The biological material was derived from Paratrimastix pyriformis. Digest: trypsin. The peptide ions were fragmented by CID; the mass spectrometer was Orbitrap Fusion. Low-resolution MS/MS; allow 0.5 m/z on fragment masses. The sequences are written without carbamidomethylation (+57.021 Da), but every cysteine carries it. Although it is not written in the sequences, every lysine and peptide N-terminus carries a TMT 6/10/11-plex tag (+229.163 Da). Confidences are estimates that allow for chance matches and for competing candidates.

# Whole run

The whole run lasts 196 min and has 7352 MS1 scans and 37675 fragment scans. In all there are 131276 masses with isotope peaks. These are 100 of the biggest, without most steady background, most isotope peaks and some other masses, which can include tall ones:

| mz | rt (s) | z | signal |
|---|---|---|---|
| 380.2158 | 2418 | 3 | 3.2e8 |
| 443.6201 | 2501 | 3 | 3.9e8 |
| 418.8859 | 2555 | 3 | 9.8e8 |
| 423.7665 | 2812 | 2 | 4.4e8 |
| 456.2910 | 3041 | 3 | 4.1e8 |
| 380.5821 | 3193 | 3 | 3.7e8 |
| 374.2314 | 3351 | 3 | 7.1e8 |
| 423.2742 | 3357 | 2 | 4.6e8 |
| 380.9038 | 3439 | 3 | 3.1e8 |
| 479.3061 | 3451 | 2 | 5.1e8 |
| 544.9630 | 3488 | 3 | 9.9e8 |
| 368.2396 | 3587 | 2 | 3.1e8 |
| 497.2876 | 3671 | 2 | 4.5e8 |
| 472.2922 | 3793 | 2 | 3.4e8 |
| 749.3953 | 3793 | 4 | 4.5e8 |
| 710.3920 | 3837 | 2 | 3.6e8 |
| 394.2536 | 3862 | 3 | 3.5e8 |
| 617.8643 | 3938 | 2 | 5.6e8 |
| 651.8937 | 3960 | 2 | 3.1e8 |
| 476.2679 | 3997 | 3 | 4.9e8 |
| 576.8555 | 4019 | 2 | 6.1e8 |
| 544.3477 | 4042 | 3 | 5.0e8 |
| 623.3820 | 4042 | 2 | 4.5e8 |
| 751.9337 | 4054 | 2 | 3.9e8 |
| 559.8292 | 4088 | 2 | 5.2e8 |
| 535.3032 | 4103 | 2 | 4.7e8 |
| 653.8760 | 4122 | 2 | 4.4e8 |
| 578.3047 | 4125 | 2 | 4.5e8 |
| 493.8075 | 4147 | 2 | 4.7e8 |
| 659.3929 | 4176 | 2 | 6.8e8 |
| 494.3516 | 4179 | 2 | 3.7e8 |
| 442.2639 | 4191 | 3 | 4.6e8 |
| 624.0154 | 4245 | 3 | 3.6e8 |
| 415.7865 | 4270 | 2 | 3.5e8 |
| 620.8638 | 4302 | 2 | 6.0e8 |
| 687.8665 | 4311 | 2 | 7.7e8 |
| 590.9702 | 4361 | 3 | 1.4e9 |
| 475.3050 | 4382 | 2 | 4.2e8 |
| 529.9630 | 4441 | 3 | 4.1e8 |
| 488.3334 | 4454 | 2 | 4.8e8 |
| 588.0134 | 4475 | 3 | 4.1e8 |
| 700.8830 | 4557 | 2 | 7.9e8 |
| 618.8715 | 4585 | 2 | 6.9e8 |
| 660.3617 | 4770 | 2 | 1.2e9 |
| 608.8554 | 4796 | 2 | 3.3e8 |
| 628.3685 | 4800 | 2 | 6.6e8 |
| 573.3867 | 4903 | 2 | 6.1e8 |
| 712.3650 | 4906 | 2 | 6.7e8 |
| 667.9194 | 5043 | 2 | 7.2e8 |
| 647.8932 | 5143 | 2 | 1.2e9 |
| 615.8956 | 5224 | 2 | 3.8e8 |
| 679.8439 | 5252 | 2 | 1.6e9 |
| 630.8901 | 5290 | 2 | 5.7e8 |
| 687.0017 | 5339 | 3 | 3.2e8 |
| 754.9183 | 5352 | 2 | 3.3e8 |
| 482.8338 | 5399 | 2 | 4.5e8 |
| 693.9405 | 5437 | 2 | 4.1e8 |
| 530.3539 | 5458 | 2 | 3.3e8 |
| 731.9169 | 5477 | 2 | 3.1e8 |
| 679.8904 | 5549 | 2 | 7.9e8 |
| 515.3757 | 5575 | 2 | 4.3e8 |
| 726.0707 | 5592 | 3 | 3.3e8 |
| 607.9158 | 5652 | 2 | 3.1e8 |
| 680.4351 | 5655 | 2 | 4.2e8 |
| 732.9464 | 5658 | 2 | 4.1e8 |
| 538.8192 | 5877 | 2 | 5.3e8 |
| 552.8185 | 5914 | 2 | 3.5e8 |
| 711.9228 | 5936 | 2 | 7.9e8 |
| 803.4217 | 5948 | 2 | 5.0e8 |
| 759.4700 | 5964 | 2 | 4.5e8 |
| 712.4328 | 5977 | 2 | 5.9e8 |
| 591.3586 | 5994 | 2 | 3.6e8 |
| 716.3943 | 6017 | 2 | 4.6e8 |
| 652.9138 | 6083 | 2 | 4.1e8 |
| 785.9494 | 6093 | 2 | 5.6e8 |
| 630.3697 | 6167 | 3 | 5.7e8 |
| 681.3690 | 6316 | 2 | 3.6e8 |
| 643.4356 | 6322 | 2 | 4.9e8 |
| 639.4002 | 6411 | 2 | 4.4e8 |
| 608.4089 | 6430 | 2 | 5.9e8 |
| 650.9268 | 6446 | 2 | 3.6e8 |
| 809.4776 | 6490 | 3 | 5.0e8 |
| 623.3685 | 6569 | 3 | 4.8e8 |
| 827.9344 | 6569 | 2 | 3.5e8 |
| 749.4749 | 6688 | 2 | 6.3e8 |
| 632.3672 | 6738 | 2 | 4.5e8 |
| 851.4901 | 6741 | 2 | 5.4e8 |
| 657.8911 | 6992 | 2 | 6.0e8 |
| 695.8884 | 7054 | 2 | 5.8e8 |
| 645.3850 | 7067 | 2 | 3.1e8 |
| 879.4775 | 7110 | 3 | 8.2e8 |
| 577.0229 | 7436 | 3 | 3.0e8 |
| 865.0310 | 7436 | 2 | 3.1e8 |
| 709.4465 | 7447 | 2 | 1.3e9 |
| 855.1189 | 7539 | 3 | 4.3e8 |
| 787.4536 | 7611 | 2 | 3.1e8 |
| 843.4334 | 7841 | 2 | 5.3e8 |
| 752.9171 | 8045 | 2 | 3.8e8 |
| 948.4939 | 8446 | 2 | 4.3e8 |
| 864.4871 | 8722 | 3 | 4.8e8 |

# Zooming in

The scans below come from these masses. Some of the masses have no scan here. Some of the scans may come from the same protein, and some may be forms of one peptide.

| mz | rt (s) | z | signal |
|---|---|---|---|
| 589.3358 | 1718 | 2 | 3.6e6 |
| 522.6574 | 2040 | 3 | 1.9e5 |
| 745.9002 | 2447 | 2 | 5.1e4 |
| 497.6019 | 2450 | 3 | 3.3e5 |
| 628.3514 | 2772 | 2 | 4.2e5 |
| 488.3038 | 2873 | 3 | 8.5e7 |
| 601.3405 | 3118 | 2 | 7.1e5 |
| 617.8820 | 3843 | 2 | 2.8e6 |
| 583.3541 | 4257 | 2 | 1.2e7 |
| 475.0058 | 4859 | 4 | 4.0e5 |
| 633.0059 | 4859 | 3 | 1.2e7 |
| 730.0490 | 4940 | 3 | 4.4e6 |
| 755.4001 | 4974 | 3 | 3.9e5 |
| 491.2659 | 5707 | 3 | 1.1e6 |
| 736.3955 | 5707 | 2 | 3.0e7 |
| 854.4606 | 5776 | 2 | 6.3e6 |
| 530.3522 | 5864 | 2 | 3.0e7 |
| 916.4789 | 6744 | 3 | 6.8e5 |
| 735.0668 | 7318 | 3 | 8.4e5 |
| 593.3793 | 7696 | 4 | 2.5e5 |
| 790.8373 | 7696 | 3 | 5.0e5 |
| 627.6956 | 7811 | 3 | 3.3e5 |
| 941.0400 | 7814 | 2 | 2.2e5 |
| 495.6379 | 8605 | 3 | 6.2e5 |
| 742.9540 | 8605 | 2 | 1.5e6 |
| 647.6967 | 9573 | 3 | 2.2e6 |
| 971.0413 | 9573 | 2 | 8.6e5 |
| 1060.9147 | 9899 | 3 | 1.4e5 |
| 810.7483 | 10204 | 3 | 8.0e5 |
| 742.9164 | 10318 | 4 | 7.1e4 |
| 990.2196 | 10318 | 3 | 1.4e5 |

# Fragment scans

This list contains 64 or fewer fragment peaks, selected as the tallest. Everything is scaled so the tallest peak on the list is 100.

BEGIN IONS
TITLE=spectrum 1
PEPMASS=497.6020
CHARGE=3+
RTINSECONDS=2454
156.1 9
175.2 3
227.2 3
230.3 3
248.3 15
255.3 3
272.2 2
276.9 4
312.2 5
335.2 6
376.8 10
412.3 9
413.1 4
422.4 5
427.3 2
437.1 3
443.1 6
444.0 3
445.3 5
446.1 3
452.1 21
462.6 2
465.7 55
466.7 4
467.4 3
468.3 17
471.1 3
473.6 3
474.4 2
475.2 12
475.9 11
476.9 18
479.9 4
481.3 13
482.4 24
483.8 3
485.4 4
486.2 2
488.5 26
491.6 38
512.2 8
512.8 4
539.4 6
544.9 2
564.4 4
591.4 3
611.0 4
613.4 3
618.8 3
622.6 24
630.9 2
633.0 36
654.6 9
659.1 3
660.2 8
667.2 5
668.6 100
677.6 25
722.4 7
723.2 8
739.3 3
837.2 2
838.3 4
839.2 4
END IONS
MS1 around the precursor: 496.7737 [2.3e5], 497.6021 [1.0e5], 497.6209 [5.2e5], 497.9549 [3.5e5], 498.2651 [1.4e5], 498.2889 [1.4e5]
Top hit: GAHGAEAEAPVPR - firm
Fragment assignments:
y1: 175.2
y2: 272.2
y4: 468.3
y5: 539.4
y6: 668.6
y7: 739.3
b3^2+: 248.3
b6^2+: 376.8
b7^2+: 412.3
b8^2+: 476.9
a3: 467.4
precursor-18^3+: 491.6

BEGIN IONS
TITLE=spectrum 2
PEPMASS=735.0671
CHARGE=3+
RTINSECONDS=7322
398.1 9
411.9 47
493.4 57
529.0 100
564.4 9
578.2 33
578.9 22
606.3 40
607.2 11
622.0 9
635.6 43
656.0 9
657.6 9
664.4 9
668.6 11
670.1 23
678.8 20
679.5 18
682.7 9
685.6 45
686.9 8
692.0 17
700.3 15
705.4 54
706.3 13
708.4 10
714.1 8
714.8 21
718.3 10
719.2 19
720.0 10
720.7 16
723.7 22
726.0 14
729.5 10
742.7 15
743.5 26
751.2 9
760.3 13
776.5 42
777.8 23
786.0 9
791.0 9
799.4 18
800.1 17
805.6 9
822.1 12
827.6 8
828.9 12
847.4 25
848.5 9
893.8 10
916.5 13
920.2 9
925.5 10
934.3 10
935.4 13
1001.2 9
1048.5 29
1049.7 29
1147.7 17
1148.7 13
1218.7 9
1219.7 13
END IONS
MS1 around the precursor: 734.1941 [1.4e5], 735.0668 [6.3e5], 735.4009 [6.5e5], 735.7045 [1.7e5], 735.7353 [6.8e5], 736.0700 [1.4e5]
Top hit: DLGGLHYAVNSAGIGGFLGR - firm
Fragment assignments:
y6: 606.3
y7: 719.2
y8: 776.5
y9: 847.4
y10: 934.3
y11: 1048.5
y12: 1147.7
y13: 1218.7
b5: 685.6
b6^2+: 411.9
b7^2+: 493.4
b8^2+: 529.0
b9^2+: 578.2
b10^2+: 635.6
b11^2+: 678.8
b12^2+: 714.1
b14^2+: 799.4
b12-18^2+: 705.4
y6 isotope: 607.2
y9 isotope: 848.5
y12 isotope: 1148.7

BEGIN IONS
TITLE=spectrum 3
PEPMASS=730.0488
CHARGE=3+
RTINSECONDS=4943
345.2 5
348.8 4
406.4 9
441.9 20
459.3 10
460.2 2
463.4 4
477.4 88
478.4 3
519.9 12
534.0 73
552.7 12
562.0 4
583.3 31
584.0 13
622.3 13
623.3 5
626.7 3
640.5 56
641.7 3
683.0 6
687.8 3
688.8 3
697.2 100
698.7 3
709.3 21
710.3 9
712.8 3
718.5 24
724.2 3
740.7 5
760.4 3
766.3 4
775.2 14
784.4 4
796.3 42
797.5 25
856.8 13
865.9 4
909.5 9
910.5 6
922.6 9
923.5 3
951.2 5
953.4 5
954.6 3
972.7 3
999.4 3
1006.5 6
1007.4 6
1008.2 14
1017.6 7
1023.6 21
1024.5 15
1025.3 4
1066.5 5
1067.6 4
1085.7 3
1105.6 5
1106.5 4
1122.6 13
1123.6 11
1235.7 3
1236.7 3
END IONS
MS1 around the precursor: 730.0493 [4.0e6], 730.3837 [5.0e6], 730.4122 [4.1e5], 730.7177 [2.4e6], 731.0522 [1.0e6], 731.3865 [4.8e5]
Top hit: SHNQDAAIVNLSSYNGIR - firm
Fragment assignments:
y3: 345.2
y4: 459.3
y5: 622.3
y6: 709.3
y7: 796.3
y8: 909.5
y9: 1023.6
y10: 1122.6
y10^2+: 562.0
y11: 1235.7
b5^2+: 406.4
b6^2+: 441.9
b7: 953.4
b7^2+: 477.4
b8: 1066.5
b8^2+: 534.0
b9^2+: 583.3
b10^2+: 640.5
b11^2+: 697.2
b15^2+: 922.6
b17^2+: 1007.4
y9-17: 1006.5
b13-18^2+: 775.2
y4 isotope: 460.2
y5 isotope: 623.3
y6 isotope: 710.3
y7 isotope: 797.5
y8 isotope: 910.5
b7 isotope: 954.6
y9 isotope: 1024.5
b8 isotope: 1067.6
y10 isotope: 1123.6
y11 isotope: 1236.7

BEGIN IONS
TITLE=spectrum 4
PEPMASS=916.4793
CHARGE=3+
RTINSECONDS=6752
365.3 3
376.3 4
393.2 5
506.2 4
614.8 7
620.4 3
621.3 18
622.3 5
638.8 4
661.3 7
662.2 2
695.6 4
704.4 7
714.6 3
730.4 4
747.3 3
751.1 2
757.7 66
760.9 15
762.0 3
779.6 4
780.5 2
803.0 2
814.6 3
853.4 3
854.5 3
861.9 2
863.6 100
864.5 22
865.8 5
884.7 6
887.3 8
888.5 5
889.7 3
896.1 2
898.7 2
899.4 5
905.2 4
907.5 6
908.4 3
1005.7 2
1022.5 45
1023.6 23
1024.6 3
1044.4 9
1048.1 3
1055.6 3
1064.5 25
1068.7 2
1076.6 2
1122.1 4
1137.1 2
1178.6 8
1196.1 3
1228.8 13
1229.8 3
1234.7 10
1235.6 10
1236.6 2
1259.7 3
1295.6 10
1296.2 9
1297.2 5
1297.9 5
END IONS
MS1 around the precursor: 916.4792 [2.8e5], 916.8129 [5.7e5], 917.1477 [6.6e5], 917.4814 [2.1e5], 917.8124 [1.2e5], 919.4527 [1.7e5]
Top hit: YIDSAQDPDWVANRPEWVK - firm
Fragment assignments:
y1: 376.3
y3: 661.3
y5: 887.3
y8: 1228.8
y10^2+: 757.7
y12^2+: 863.6
y16^2+: 1064.5
b1: 393.2
b2: 506.2
b3: 621.3
b6: 907.5
b7: 1022.5
b9: 1234.7
b16^2+: 1044.4
b17^2+: 1137.1
a1: 365.3
b3 isotope: 622.3
y3 isotope: 662.2
y5 isotope: 888.5
b6 isotope: 908.4
b7 isotope: 1023.6
y8 isotope: 1229.8
b9 isotope: 1235.6

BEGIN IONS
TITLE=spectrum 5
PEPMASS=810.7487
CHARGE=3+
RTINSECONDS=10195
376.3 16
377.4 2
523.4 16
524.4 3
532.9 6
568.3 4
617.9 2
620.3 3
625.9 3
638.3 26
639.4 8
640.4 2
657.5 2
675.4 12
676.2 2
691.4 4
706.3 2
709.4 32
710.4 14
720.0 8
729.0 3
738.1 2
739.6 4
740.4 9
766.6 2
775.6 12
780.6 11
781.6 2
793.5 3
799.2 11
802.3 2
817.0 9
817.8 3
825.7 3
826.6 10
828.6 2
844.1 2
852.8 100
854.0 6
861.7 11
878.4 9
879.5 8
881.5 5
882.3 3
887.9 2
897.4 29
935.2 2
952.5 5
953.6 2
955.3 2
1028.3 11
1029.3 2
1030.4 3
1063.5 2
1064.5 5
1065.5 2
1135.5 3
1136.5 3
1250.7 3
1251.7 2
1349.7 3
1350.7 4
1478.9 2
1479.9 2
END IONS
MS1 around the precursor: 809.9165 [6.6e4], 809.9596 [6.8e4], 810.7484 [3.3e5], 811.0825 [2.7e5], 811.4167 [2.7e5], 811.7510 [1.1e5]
Top hit: SDITTMWADVEATAADFK - firm
Fragment assignments:
y1: 376.3
y2: 523.4
y3: 638.3
y4: 709.4
y5: 780.6
y6: 881.5
y7: 952.5
b6: 878.4
b8: 1135.5
b9: 1250.7
b9^2+: 625.9
b10: 1349.7
b12^2+: 775.6
b14^2+: 861.7
b15^2+: 897.4
b17^2+: 1028.3
y3-18: 620.3
y4-18: 691.4
b13-18^2+: 817.0
b14-18^2+: 852.8
y1 isotope: 377.4
y2 isotope: 524.4
y3 isotope: 639.4
y4 isotope: 710.4
y5 isotope: 781.6
y6 isotope: 882.3
y7 isotope: 953.6
b9 isotope: 1251.7

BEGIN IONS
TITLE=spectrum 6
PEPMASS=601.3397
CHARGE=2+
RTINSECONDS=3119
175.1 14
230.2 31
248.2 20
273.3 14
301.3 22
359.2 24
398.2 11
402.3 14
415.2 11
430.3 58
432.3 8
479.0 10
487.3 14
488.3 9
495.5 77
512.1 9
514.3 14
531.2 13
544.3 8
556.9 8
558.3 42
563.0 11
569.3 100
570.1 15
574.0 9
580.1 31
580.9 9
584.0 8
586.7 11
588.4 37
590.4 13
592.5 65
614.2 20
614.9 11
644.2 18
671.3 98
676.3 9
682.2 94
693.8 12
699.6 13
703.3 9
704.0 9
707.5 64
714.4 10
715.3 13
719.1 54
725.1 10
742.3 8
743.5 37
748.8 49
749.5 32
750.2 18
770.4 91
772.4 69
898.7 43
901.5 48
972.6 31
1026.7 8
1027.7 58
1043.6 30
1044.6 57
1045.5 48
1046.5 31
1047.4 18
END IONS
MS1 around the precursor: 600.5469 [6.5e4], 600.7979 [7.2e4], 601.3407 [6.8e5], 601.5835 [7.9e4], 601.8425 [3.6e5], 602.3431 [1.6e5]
Top hit: AEGAIVQER - firm
Fragment assignments:
y1: 175.1
y3: 432.3
y4: 531.2
y6: 715.3
y7: 772.4
y8: 901.5
b1: 301.3
b2: 430.3
b3: 487.3
b4: 558.3
b5: 671.3
b6: 770.4
b7: 898.7
b8: 1027.7
y3-17: 415.2
a1: 273.3
a2: 402.3
precursor-18^2+: 592.5

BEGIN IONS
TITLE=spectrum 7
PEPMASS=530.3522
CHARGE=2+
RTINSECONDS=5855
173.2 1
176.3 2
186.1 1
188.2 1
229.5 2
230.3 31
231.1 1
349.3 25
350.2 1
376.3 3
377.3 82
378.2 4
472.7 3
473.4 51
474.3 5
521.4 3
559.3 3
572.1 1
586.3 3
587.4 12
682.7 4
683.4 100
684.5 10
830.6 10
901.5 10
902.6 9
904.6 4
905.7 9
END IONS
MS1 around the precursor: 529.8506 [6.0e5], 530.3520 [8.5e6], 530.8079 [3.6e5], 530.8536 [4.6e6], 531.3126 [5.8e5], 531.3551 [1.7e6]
Top hit: no reliable match

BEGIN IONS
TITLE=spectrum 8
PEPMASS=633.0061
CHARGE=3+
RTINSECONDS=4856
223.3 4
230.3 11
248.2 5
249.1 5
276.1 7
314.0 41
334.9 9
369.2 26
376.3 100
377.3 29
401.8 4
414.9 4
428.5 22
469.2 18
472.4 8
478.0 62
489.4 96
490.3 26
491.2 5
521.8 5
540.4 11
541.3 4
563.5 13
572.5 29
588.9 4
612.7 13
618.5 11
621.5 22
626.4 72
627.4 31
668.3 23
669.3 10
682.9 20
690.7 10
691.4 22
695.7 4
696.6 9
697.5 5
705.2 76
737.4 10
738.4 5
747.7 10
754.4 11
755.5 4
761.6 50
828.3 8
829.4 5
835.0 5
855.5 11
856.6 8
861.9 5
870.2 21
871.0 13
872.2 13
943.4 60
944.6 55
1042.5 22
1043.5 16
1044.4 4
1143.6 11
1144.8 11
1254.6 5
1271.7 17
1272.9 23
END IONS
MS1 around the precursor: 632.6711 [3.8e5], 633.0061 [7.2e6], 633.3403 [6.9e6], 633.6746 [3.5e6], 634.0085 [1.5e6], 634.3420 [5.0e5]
Top hit: FYQCDVTQHIK - firm
Fragment assignments:
y1: 376.3
y2: 489.4
y3: 626.4
y3^2+: 314.0
y4: 754.4
y5: 855.5
y5^2+: 428.5
y6^2+: 478.0
b2: 540.4
b3: 668.3
b3^2+: 334.9
b4: 828.3
b5: 943.4
b6: 1042.5
b6^2+: 521.8
b7: 1143.6
b7^2+: 572.5
b8: 1271.7
b9^2+: 705.2
b10^2+: 761.6
y4-17: 737.4
b7-18^2+: 563.5
b8-17: 1254.6
b5^2+ or y2-17: 472.4
y2 isotope: 490.3
b2 isotope: 541.3
y3 isotope: 627.4
b3 isotope: 669.3
y4-17 isotope: 738.4
y4 isotope: 755.5
b4 isotope: 829.4
b6 isotope: 1043.5

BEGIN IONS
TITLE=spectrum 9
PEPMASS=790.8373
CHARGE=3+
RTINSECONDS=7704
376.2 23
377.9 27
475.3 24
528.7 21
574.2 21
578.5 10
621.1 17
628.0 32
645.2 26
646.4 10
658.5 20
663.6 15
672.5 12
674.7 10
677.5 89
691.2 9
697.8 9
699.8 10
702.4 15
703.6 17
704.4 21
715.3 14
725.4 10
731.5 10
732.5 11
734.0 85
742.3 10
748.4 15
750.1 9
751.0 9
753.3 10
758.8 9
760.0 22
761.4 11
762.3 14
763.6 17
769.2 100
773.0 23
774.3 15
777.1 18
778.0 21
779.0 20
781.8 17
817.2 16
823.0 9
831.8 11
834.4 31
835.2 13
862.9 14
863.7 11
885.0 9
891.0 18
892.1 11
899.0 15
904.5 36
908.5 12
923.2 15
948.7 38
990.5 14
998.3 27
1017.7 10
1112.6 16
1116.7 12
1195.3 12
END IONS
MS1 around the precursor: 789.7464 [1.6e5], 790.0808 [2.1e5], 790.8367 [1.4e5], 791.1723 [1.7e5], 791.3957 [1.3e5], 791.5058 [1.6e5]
Top hit: KLGLADVVVISDQVVK - firm
Fragment assignments:
y1: 376.2
y2: 475.3
y3: 574.2
y4: 702.4
y6: 904.5
y7: 1017.7
y8: 1116.7
y11^2+: 715.3
b7^2+: 578.5
b8^2+: 628.0
b9^2+: 677.5
b10^2+: 734.0
b13^2+: 899.0
b14^2+: 948.7
b15^2+: 998.3
a2: 672.5

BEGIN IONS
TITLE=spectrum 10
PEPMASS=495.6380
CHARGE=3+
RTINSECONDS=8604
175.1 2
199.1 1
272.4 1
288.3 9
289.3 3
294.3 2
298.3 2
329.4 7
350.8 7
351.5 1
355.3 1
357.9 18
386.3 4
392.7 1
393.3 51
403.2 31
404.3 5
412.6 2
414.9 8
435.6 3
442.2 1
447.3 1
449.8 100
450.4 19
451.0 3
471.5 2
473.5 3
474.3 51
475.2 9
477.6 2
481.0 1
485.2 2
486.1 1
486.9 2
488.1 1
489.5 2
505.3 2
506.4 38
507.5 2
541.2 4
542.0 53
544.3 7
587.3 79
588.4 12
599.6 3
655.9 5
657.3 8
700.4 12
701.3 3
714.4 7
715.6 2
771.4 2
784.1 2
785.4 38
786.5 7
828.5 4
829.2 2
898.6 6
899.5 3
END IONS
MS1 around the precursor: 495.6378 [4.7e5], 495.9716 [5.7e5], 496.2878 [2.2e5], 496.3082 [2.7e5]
Top hit: AATALGAIIADLR - firm
Fragment assignments:
y2: 288.3
y3: 403.2
y4: 474.3
y5: 587.3
y5^2+: 294.3
y6: 700.4
y6^2+: 350.8
y7: 771.4
y8: 828.5
y8^2+: 414.9
b4: 544.3
b5: 657.3
b6: 714.4
b6^2+: 357.9
b7: 785.4
b7^2+: 393.3
b8: 898.6
b8^2+: 449.8
b9^2+: 506.4
b10^2+: 542.0
b12^2+: 655.9
y3 isotope: 404.3
y4 isotope: 475.2
y5 isotope: 588.4
y6 isotope: 701.3
b7 isotope: 786.5
b8 isotope: 899.5

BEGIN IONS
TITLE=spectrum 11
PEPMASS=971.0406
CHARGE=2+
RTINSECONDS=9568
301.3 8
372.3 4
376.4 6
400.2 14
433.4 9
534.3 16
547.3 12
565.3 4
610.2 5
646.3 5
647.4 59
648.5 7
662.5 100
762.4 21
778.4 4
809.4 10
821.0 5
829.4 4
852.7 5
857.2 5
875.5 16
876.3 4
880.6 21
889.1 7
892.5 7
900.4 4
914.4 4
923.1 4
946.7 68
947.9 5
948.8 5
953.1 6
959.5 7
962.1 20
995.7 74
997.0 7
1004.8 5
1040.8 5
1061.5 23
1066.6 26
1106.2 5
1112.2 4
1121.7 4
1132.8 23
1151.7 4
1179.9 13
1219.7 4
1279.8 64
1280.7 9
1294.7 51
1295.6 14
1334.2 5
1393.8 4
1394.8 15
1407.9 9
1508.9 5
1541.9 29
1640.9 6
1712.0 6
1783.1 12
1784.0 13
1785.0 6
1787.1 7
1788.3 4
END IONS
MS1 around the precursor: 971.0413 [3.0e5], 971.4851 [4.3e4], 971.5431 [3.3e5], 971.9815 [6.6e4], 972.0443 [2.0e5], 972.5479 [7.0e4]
Top hit: AVFDFADALDITGK - firm
Fragment assignments:
y1: 376.4
y2: 433.4
y3: 534.3
y4: 647.4
y5: 762.4
y6: 875.5
y7: 946.7
y8: 1061.5
y9: 1132.8
y10: 1279.8
y11: 1394.8
y12: 1541.9
y13: 1640.9
y13^2+: 821.0
b1: 301.3
b2: 400.2
b3: 547.3
b4: 662.5
b5: 809.4
b6: 880.6
b7: 995.7
b8: 1066.6
b9: 1179.9
b10: 1294.7
b11: 1407.9
b12: 1508.9
a2: 372.3
a6: 852.7
a9: 1151.7
precursor-18^2+: 962.1
y4 isotope: 648.5
y6 isotope: 876.3
y10 isotope: 1280.7
b10 isotope: 1295.6

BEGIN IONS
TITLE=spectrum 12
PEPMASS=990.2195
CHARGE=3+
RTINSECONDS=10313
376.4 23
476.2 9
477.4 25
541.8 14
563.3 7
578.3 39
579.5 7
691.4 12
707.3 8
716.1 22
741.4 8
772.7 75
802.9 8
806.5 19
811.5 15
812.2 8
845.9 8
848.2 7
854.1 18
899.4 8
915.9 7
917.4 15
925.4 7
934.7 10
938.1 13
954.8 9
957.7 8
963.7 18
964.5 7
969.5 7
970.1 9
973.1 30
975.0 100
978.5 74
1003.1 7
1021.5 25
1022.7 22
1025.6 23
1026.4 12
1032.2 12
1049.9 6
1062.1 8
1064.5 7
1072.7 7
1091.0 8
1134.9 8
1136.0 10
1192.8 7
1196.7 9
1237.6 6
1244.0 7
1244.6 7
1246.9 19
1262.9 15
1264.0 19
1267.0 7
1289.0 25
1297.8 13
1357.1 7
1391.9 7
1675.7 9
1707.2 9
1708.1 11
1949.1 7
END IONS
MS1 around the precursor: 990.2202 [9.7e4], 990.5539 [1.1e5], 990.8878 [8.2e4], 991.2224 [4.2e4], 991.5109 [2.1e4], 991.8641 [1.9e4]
Top hit: VLVNGVDVYQNLYQLSQDITTK - firm
Fragment assignments:
y1: 376.4
y2: 477.4
y3: 578.3
y4: 691.4
y5: 806.5
y6: 934.7
y7: 1021.5
y20^2+: 1264.0
b6: 811.5
b8: 1025.6
b11^2+: 716.1
b12^2+: 772.7
b13^2+: 854.1
b20^2+: 1246.9
y9-18: 1244.6
y14-18^2+: 963.7
b20-18^2+: 1237.6
y3 isotope: 579.5
b8 isotope: 1026.4

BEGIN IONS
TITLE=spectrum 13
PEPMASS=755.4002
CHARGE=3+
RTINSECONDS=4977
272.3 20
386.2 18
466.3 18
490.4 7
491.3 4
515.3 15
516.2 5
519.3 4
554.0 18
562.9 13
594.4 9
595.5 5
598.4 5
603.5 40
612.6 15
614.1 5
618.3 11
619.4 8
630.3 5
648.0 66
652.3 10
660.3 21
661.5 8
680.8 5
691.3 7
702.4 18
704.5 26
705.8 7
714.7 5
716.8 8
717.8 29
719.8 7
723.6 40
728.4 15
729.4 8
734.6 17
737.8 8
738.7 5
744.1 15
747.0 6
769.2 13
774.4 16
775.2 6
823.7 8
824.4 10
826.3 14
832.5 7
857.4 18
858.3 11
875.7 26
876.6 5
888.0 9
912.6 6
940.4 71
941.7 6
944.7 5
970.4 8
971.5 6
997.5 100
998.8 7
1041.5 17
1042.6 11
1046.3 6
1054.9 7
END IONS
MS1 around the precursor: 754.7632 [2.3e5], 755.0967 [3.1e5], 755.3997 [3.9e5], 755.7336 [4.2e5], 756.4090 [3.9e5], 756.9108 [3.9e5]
Top hit: HGIN[Deamidated]GVTQSVAIENVENPR - fair / HGINGVTQ[Deamidated]SVAIENVENPR - speculative
Fragment assignments, assuming the first:
y2: 272.3
y3: 386.2
y4: 515.3
y6: 728.4
y7: 857.4
y8: 970.4
y9: 1041.5
b4: 652.3
b9^2+: 562.9
b10^2+: 612.6
b11^2+: 648.0
b12^2+: 704.5
b13^2+: 769.2
b14^2+: 826.3
b15^2+: 875.7
b16^2+: 940.4
b9-18^2+: 554.0
b10-18^2+: 603.5
y4 isotope: 516.2
y6 isotope: 729.4
y7 isotope: 858.3
y8 isotope: 971.5
y9 isotope: 1042.6

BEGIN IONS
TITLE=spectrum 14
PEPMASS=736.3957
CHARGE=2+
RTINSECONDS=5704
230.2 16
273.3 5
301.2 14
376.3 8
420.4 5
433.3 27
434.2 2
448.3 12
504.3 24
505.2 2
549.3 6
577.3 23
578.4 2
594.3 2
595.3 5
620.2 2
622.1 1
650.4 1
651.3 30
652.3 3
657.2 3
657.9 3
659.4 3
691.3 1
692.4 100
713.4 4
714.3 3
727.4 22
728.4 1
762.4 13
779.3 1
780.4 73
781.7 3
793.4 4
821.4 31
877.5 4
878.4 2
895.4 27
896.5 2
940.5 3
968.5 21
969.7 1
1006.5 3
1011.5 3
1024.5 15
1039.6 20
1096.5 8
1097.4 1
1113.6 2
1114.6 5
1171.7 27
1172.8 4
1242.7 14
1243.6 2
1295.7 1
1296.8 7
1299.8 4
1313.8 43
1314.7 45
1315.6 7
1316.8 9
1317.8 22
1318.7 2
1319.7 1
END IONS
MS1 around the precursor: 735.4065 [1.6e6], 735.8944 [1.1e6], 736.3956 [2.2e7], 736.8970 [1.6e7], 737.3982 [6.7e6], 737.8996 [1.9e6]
Top hit: AFEDEFAGK - firm
Fragment assignments:
y1: 376.3
y2: 433.3
y3: 504.3
y4: 651.3
y5: 780.4
y6: 895.4
y7: 1024.5
y8: 1171.7
b1: 301.2
b2: 448.3
b3: 577.3
b4: 692.4
b5: 821.4
b6: 968.5
b7: 1039.6
b8: 1096.5
y5-18: 762.4
y6-18: 877.5
y7-18: 1006.5
a1: 273.3
a2: 420.4
a3: 549.3
a5: 793.4
a6: 940.5
a7: 1011.5
precursor-18^2+: 727.4
y2 isotope: 434.2
y3 isotope: 505.2
b3 isotope: 578.4
y4 isotope: 652.3
y6 isotope: 896.5
b6 isotope: 969.7
b8 isotope: 1097.4
y8 isotope: 1172.8

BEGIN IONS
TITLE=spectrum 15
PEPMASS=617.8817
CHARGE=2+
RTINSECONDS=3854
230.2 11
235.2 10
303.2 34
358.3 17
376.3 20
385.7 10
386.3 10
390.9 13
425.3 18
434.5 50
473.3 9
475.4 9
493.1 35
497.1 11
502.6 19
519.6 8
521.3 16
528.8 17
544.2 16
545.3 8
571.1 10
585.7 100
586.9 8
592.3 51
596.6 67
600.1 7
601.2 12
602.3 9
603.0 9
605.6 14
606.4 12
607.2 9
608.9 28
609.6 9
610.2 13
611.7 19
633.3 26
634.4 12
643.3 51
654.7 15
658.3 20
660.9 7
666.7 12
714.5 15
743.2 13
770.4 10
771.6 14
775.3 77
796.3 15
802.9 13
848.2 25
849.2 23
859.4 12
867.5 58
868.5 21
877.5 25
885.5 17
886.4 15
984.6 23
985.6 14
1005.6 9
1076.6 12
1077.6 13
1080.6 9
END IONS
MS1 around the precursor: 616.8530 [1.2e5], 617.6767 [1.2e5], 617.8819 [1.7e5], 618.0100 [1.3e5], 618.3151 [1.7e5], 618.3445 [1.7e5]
Top hit: QYAPAVK - tentative
Fragment assignments:
y1: 376.3
y2: 475.4
y4: 643.3
y5: 714.5
y6: 877.5
b1: 358.3
b2: 521.3
b3: 592.3
precursor-18^2+: 608.9

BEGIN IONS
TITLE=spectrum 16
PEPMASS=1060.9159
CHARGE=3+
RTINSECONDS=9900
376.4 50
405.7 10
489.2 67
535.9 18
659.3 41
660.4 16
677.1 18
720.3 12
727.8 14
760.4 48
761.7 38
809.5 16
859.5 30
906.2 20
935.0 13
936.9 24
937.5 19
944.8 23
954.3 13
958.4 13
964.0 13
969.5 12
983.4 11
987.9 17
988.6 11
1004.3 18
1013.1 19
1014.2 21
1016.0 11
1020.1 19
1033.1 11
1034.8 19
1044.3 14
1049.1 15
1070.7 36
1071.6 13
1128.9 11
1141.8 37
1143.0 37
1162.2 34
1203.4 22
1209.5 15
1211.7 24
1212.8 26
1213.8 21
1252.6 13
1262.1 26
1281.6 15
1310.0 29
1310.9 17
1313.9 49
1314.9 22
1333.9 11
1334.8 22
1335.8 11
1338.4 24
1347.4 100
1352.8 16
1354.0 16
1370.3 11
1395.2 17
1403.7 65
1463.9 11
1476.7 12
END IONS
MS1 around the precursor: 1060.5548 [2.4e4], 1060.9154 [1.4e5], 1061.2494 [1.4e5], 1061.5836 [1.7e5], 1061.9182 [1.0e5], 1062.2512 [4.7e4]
Top hit: LATLVTEIAATGCTSQSCEVVTGILK - firm
Fragment assignments:
y1: 376.4
y2: 489.2
y4: 659.3
y5: 760.4
y6: 859.5
y10: 1334.8
y14^2+: 906.2
y23^2+: 1333.9
b8: 1070.7
b9: 1141.8
b10: 1212.8
b11: 1313.9
b22^2+: 1262.1
b12-18: 1352.8
y4 isotope: 660.4
b8 isotope: 1071.6
b10 isotope: 1213.8
b11 isotope: 1314.9
y10 isotope: 1335.8

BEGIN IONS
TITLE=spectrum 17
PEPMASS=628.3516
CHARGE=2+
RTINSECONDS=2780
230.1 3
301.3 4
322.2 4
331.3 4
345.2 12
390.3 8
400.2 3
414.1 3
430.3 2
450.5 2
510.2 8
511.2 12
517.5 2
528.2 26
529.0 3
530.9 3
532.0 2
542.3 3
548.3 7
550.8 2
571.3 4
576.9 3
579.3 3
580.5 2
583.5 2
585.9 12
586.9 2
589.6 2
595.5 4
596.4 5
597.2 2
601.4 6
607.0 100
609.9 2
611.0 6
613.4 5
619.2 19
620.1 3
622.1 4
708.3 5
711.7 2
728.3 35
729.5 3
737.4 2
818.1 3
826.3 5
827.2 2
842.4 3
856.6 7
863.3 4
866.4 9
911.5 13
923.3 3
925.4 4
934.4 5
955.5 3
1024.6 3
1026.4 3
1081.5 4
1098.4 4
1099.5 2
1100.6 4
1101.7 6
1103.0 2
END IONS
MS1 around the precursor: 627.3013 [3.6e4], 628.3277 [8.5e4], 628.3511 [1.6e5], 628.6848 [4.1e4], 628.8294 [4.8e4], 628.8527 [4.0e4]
Top hit: AIQADQPAGR - firm
Fragment assignments:
y4: 400.2
y5: 528.2
y8: 842.4
y9: 955.5
b1: 301.3
b2: 414.1
b3: 542.3
b4: 613.4
b5: 728.3
b6: 856.6
b8: 1024.6
b9: 1081.5
y5-17: 511.2
b4-18: 595.5
b4-17: 596.4
precursor-18^2+: 619.2
b5 isotope: 729.5

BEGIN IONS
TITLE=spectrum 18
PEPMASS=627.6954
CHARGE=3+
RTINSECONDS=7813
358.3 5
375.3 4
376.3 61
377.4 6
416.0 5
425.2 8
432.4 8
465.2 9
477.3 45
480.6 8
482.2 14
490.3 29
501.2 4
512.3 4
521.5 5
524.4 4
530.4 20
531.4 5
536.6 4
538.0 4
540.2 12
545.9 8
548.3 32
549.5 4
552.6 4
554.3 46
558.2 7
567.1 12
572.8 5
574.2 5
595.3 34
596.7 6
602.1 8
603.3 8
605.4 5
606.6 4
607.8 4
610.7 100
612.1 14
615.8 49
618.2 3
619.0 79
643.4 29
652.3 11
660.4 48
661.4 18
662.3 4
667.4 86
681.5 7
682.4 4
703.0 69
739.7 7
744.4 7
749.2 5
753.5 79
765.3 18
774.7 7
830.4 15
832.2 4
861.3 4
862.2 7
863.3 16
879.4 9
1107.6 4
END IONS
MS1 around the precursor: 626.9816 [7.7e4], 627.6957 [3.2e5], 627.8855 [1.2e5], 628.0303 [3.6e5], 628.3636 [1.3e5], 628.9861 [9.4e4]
Top hit: YMPQNPFLIATK - firm
Fragment assignments:
y1: 376.3
y2: 477.3
y3: 548.3
y5: 774.7
y8^2+: 567.1
b2: 524.4
b4: 749.2
b5: 863.3
b7: 1107.6
b7^2+: 554.3
b8^2+: 610.7
b9^2+: 667.4
b10^2+: 703.0
b11^2+: 753.5
y1-18: 358.3
y3-18: 530.4
y4-18: 643.4
b3-18: 603.3
b8-18^2+: 602.1
y1 isotope: 377.4
y3 isotope: 549.5

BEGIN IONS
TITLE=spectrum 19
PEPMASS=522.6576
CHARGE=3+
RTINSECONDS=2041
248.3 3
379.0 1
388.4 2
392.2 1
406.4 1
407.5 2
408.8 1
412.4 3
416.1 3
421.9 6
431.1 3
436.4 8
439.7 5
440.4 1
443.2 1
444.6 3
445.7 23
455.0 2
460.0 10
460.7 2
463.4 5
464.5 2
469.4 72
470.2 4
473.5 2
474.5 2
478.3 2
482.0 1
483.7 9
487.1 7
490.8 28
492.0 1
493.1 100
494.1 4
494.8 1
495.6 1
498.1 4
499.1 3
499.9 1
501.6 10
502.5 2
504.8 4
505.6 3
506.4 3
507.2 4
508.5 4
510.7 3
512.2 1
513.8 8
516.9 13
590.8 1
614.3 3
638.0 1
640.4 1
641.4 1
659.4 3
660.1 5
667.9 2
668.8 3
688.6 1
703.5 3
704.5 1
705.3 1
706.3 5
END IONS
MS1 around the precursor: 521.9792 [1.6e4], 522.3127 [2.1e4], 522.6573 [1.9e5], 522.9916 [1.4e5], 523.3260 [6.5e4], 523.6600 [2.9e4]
Top hit: no peptide assigned

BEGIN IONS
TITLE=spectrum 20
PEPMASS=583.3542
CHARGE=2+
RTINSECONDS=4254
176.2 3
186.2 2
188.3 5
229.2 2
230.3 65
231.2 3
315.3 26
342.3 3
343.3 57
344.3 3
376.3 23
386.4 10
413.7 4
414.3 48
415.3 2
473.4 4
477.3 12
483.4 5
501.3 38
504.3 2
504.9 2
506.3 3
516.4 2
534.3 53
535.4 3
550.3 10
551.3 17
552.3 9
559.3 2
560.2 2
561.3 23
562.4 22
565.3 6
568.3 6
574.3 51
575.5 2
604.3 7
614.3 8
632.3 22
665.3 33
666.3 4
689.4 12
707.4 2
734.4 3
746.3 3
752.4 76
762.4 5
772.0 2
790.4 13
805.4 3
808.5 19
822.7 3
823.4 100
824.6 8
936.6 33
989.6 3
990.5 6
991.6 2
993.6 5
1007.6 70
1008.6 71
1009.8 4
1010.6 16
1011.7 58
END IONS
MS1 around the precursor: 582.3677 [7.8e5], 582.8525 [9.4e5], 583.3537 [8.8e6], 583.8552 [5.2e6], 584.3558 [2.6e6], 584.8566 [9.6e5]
Top hit: LASMGTK - firm
Fragment assignments:
y1: 376.3
y2: 477.3
y3: 534.3
y4: 665.3
y5: 752.4
y6: 823.4
b1: 343.3
b2: 414.3
b3: 501.3
b4: 632.3
b5: 689.4
b6: 790.4
y5-18: 734.4
y6-18: 805.4
b3-18: 483.4
b4-18: 614.3
a1: 315.3
a2: 386.4
a3: 473.4
a4: 604.3
a6: 762.4
precursor-18^2+: 574.3
b2 isotope: 415.3
y3 isotope: 535.4
y4 isotope: 666.3
y6 isotope: 824.6

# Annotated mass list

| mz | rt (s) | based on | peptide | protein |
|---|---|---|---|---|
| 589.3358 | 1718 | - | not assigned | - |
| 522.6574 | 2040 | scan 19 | not assigned | - |
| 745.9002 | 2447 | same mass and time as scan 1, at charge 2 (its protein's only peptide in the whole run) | GAHGAEAEAPVPR | Uncharacterized protein (A0ABQ8UMT8) (rests on one peptide) |
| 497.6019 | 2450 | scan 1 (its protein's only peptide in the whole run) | GAHGAEAEAPVPR | Uncharacterized protein (A0ABQ8UMT8) (rests on one peptide) |
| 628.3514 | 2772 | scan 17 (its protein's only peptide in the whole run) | AIQADQPAGR | Tetratricopeptide repeat protein 29 (A0ABQ8UUD7) (rests on one peptide) |
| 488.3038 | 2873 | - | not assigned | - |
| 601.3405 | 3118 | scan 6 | AEGAIVQER | Dilute domain-containing protein (A0ABQ8UQE2) |
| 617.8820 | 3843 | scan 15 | QYAPAVK (uncertain) | Uncharacterized protein (A0ABQ8UHT7), if the peptide is right |
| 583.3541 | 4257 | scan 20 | LASMGTK | Oxidoreductase (A0ABQ8U529) |
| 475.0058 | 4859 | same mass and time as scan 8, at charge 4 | FYQCDVTQHIK | Oxidoreductase (A0ABQ8U529) |
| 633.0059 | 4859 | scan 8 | FYQCDVTQHIK | Oxidoreductase (A0ABQ8U529) |
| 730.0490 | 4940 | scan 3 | SHNQDAAIVNLSSYNGIR | Oxidoreductase (A0ABQ8U529) |
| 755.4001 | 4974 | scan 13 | HGIN[Deamidated]GVTQSVAIENVENPR (site uncertain) | Oxidoreductase (A0ABQ8U529) |
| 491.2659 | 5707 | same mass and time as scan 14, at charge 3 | AFEDEFAGK | Oxidoreductase (A0ABQ8U529) |
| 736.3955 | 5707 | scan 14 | AFEDEFAGK | Oxidoreductase (A0ABQ8U529) |
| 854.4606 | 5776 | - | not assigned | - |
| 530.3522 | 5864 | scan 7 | not assigned | - |
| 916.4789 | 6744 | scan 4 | YIDSAQDPDWVANRPEWVK | Oxidoreductase (A0ABQ8U529) |
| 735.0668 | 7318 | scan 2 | DLGGLHYAVNSAGIGGFLGR | Oxidoreductase (A0ABQ8U529) |
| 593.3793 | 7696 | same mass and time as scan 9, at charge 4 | KLGLADVVVISDQVVK | Uncharacterized protein (A0ABQ8UHT7) |
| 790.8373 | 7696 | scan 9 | KLGLADVVVISDQVVK | Uncharacterized protein (A0ABQ8UHT7) |
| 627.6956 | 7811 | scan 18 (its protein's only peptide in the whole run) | YMPQNPFLIATK | Histone-binding protein RBBP4 (A0ABQ8UKR5) (rests on one peptide) |
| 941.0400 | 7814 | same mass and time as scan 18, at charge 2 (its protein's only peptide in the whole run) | YMPQNPFLIATK | Histone-binding protein RBBP4 (A0ABQ8UKR5) (rests on one peptide) |
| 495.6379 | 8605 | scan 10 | AATALGAIIADLR | Uncharacterized protein (A0ABQ8UHT7) |
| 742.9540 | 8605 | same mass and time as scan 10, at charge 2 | AATALGAIIADLR | Uncharacterized protein (A0ABQ8UHT7) |
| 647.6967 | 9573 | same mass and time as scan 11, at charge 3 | AVFDFADALDITGK | Uncharacterized protein (A0ABQ8UHT7) |
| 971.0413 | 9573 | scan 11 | AVFDFADALDITGK | Uncharacterized protein (A0ABQ8UHT7) |
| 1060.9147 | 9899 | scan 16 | LATLVTEIAATGCTSQSCEVVTGILK | Uncharacterized protein (A0ABQ8UHT7) |
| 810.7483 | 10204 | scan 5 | SDITTMWADVEATAADFK | Uncharacterized protein (A0ABQ8UHT7) |
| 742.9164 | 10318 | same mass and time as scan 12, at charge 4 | VLVNGVDVYQNLYQLSQDITTK | Uncharacterized protein (A0ABQ8UHT7) |
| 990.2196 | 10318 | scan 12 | VLVNGVDVYQNLYQLSQDITTK | Uncharacterized protein (A0ABQ8UHT7) |

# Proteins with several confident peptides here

- Scans 2, 3, 4, 8, 13, 14 and 20: 7 peptides of Oxidoreductase (PAPYR_10855, A0ABQ8U529). These scans cover residues 24-32, 51-57, 90-100, 111-130, 166-183, 196-214 and 248-266 of its 308 residues.
- Scans 5, 9, 10, 11, 12 and 16: 6 peptides of Uncharacterized protein (PAPYR_5319, A0ABQ8UHT7). These scans cover residues 75-88, 249-286, 295-320, 573-585 and 759-776 of its 887 residues. Scan 15 may belong here too.